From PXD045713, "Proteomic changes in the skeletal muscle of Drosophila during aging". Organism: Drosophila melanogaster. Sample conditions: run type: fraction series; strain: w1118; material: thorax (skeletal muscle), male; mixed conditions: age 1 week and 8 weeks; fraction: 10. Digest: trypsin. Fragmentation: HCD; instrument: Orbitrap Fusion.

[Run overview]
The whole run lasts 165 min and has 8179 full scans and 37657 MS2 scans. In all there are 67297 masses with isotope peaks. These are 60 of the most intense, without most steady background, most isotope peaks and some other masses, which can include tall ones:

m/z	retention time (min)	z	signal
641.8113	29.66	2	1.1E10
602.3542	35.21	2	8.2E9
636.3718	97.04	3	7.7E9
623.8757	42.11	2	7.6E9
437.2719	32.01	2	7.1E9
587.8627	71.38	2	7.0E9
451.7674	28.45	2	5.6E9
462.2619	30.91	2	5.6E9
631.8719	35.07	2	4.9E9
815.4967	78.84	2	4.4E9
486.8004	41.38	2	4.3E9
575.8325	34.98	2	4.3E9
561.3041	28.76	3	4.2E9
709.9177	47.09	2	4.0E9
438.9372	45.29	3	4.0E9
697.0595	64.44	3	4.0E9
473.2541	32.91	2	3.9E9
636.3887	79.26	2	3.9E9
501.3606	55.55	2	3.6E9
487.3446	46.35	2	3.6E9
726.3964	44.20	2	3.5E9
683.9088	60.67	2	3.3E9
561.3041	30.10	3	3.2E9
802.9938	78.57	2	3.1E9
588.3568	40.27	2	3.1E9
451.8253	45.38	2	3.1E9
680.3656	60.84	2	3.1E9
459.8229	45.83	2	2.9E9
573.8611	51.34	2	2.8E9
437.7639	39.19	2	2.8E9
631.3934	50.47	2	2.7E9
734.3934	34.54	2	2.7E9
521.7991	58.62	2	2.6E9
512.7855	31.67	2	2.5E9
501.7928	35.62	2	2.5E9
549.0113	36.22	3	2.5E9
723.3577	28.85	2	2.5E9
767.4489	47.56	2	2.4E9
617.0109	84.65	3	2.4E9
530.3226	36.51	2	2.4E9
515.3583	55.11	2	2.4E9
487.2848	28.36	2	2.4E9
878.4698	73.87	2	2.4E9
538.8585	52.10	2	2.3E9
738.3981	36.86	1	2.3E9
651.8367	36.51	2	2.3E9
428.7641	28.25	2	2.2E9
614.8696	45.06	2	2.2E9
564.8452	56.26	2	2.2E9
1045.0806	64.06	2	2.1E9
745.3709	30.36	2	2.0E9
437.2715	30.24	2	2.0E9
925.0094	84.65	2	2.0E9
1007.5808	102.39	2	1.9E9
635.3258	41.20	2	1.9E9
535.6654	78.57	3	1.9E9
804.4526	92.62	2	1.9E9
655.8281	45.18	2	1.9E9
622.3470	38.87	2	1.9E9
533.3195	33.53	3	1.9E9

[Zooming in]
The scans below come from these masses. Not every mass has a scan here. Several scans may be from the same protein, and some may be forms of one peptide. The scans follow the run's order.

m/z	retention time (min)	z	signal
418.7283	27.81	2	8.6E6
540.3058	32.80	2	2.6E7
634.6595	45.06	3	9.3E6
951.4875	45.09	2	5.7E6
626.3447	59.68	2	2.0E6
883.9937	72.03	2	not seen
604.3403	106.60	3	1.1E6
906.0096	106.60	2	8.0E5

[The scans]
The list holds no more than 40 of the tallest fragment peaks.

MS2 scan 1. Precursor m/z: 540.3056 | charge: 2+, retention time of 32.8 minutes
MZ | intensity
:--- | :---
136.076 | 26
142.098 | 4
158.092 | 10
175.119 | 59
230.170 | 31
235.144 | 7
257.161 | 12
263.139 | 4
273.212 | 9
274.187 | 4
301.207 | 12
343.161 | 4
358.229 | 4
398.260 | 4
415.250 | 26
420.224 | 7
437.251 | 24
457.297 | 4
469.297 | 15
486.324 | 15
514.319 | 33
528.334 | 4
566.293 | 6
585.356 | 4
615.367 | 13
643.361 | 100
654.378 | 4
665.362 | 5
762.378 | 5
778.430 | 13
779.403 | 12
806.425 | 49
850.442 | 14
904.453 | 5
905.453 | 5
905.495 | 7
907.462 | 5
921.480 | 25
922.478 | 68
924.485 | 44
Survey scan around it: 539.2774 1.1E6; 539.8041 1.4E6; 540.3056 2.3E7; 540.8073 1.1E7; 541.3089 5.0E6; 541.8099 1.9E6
Peak labels: b4 at 643.361, y1 at 175.119, b5 at 806.425, b3 at 514.319, whole tag at 230.170, Y immonium at 136.076, b2 at 415.250, y3 at 437.251, a3 at 486.324, a5 at 778.430, a4 at 615.367, b1 at 301.207, y2-NH3 at 257.161, y6 at 779.403, y1-NH3 at 158.092, a1 at 273.212, int YV-CO at 235.144, b6 at 905.495, y3-NH3 at 420.224, y4 at 566.293, y6-NH3 at 762.378, y5 at 665.362, y2 at 274.187, int NVE at 343.161, int YV at 263.139
Sequence: [TMT6plex]-ANVEYVR (0.99)
Source protein: RH02475p (Dmel\CG9394, Q9W2L6)

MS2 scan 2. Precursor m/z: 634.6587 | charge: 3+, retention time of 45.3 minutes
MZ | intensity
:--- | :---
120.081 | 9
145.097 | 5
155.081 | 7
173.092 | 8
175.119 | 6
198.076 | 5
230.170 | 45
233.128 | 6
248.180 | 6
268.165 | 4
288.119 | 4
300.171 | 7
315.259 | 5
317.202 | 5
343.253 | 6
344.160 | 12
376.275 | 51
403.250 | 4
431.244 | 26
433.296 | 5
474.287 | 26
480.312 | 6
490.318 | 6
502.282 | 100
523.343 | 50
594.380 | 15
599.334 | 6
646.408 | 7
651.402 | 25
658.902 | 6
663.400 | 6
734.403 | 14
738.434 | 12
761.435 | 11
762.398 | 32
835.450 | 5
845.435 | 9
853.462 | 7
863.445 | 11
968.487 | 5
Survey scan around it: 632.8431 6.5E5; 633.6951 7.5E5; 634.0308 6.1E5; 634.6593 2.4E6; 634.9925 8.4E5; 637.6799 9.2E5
Peak labels: b3 at 502.282, y1 at 376.275, y2 at 523.343, whole tag at 230.170, b5 at 762.398, a3 at 474.287, b2 at 431.244, y4 at 651.402, y3 at 594.380, a5 at 734.403, y5 at 738.434, b6 at 863.445, F immonium at 120.081, b6-H2O at 845.435, int TA at 173.092, int TA-H2O at 155.081, y6 at 853.462, b4 at 599.334, y6-H2O at 835.450, int TA-CO at 145.097, b1 at 317.202, y7 at 968.487, int TAD at 288.119, a2 at 403.250
Sequence: [TMT6plex]-SNAPYTADDSGAFK[TMT6plex] (0.99)
Source protein: UPF0587 protein CG4646 (CG4646, A1Z9A2)

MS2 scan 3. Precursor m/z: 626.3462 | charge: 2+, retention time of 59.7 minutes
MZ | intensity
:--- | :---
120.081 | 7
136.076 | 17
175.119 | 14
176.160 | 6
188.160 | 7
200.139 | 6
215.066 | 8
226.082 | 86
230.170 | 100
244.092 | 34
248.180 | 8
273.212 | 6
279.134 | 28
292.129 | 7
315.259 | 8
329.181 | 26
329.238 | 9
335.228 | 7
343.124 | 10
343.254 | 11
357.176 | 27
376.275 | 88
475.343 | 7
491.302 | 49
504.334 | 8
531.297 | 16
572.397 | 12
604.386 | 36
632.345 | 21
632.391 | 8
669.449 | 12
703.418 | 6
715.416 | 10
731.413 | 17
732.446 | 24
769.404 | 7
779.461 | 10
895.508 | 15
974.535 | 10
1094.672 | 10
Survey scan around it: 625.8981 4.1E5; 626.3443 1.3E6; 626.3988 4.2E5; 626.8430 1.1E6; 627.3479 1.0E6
Peak labels: whole tag at 230.170, y1 at 376.275, b2-H2O at 226.082, y2 at 491.302, y3 at 604.386, b2 at 244.092, b3 at 357.176, a3 at 329.181, y4 at 732.446, Y immonium at 136.076, y5 at 895.508, y4-NH3 at 715.416, int YQ at 292.129
Sequence: [Acetyl]-SNLYQIDK[TMT6plex] (0.90)
Source protein: Drosophila melanogaster retrotransposon 1731 sequence (gag, V9H1H4)

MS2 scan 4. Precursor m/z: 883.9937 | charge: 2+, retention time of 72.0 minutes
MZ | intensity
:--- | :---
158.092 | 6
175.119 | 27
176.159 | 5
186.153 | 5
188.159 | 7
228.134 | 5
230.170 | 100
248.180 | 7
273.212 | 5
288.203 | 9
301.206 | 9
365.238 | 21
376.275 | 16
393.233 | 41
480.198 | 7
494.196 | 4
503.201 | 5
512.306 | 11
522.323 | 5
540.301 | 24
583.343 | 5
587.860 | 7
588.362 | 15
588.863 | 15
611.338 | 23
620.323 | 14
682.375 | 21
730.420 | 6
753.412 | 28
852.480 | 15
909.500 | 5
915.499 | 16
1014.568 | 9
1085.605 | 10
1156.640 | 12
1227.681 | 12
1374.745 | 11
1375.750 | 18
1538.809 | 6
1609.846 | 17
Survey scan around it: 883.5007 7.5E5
Peak labels: whole tag at 230.170, b1 at 393.233, b5 at 753.412, y1 at 175.119, b2 at 540.301, b3 at 611.338, b4 at 682.375, a1 at 365.238, y14 isotope at 1375.750, y9 at 915.499, b6 at 852.480, y13 at 1227.681, y12 at 1156.640, y14 at 1374.745, a2 at 512.306, y11 at 1085.605, y2 at 288.203, y10 at 1014.568, y1-NH3 at 158.092, y7 at 730.420, int VQ at 228.134, b7 at 909.500, a3 at 583.343
Sequence: [TMT6plex]-YFAAAVGQSGAVQIR (0.99)
Source protein: RH02475p (Dmel\CG9394, Q9W2L6)

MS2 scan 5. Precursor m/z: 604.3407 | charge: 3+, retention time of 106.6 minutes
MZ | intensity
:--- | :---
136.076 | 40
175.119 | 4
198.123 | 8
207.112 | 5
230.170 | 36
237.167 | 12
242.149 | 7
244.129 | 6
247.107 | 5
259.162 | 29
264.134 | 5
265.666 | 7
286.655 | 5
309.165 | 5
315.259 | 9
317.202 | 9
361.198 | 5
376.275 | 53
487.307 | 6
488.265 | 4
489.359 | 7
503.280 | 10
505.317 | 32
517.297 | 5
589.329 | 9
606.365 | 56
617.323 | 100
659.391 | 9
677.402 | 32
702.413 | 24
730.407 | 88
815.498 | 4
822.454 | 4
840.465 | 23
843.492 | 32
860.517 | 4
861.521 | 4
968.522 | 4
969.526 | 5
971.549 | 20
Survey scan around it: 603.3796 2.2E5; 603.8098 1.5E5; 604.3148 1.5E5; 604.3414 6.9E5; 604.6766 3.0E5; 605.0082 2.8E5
Peak labels: b3 at 617.323, b4 at 730.407, y3 at 606.365, y1 at 376.275, Y immonium at 136.076, whole tag at 230.170, b5 at 843.492, y4 at 677.402, y2 at 505.317, a4 at 702.413, y5 at 840.465, b6 at 971.549, b2 at 503.280, y4-H2O at 659.391, a3 at 589.329, b1 at 317.202, int LQ at 242.149, y2-H2O at 487.307, y6 isotope at 969.526, y6 at 968.522, a5 at 815.498, y5-H2O at 822.454
Sequence: [TMT6plex]-SWNLLQYATEK[TMT6plex] (0.99)
Source protein: glutaminase (Gls, A1Z944)

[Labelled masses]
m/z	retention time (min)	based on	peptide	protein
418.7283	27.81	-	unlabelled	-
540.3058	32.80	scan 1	[TMT6plex]-ANVEYVR	RH02475p (Q9W2L6)
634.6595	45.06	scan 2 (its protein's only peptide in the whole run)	[TMT6plex]-SNAPYTADDSGAFK[TMT6plex]	CG4646 (rests on one peptide)
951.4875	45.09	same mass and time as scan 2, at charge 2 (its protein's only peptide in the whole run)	[TMT6plex]-SNAPYTADDSGAFK[TMT6plex]	CG4646 (rests on one peptide)
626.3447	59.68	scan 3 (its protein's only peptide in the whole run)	[Acetyl]-SNLYQIDK[TMT6plex]	gag (rests on one peptide)
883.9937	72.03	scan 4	[TMT6plex]-YFAAAVGQSGAVQIR	RH02475p (Q9W2L6)
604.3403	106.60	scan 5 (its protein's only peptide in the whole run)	[TMT6plex]-SWNLLQYATEK[TMT6plex]	Gls (rests on one peptide)
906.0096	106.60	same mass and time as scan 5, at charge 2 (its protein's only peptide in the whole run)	[TMT6plex]-SWNLLQYATEK[TMT6plex]	Gls (rests on one peptide)

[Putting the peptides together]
- Scans 1 and 4: 2 peptides of RH02475p (Dmel\CG9394, Q9W2L6). These scans cover residues 117-131 and 219-225 of its 679 residues.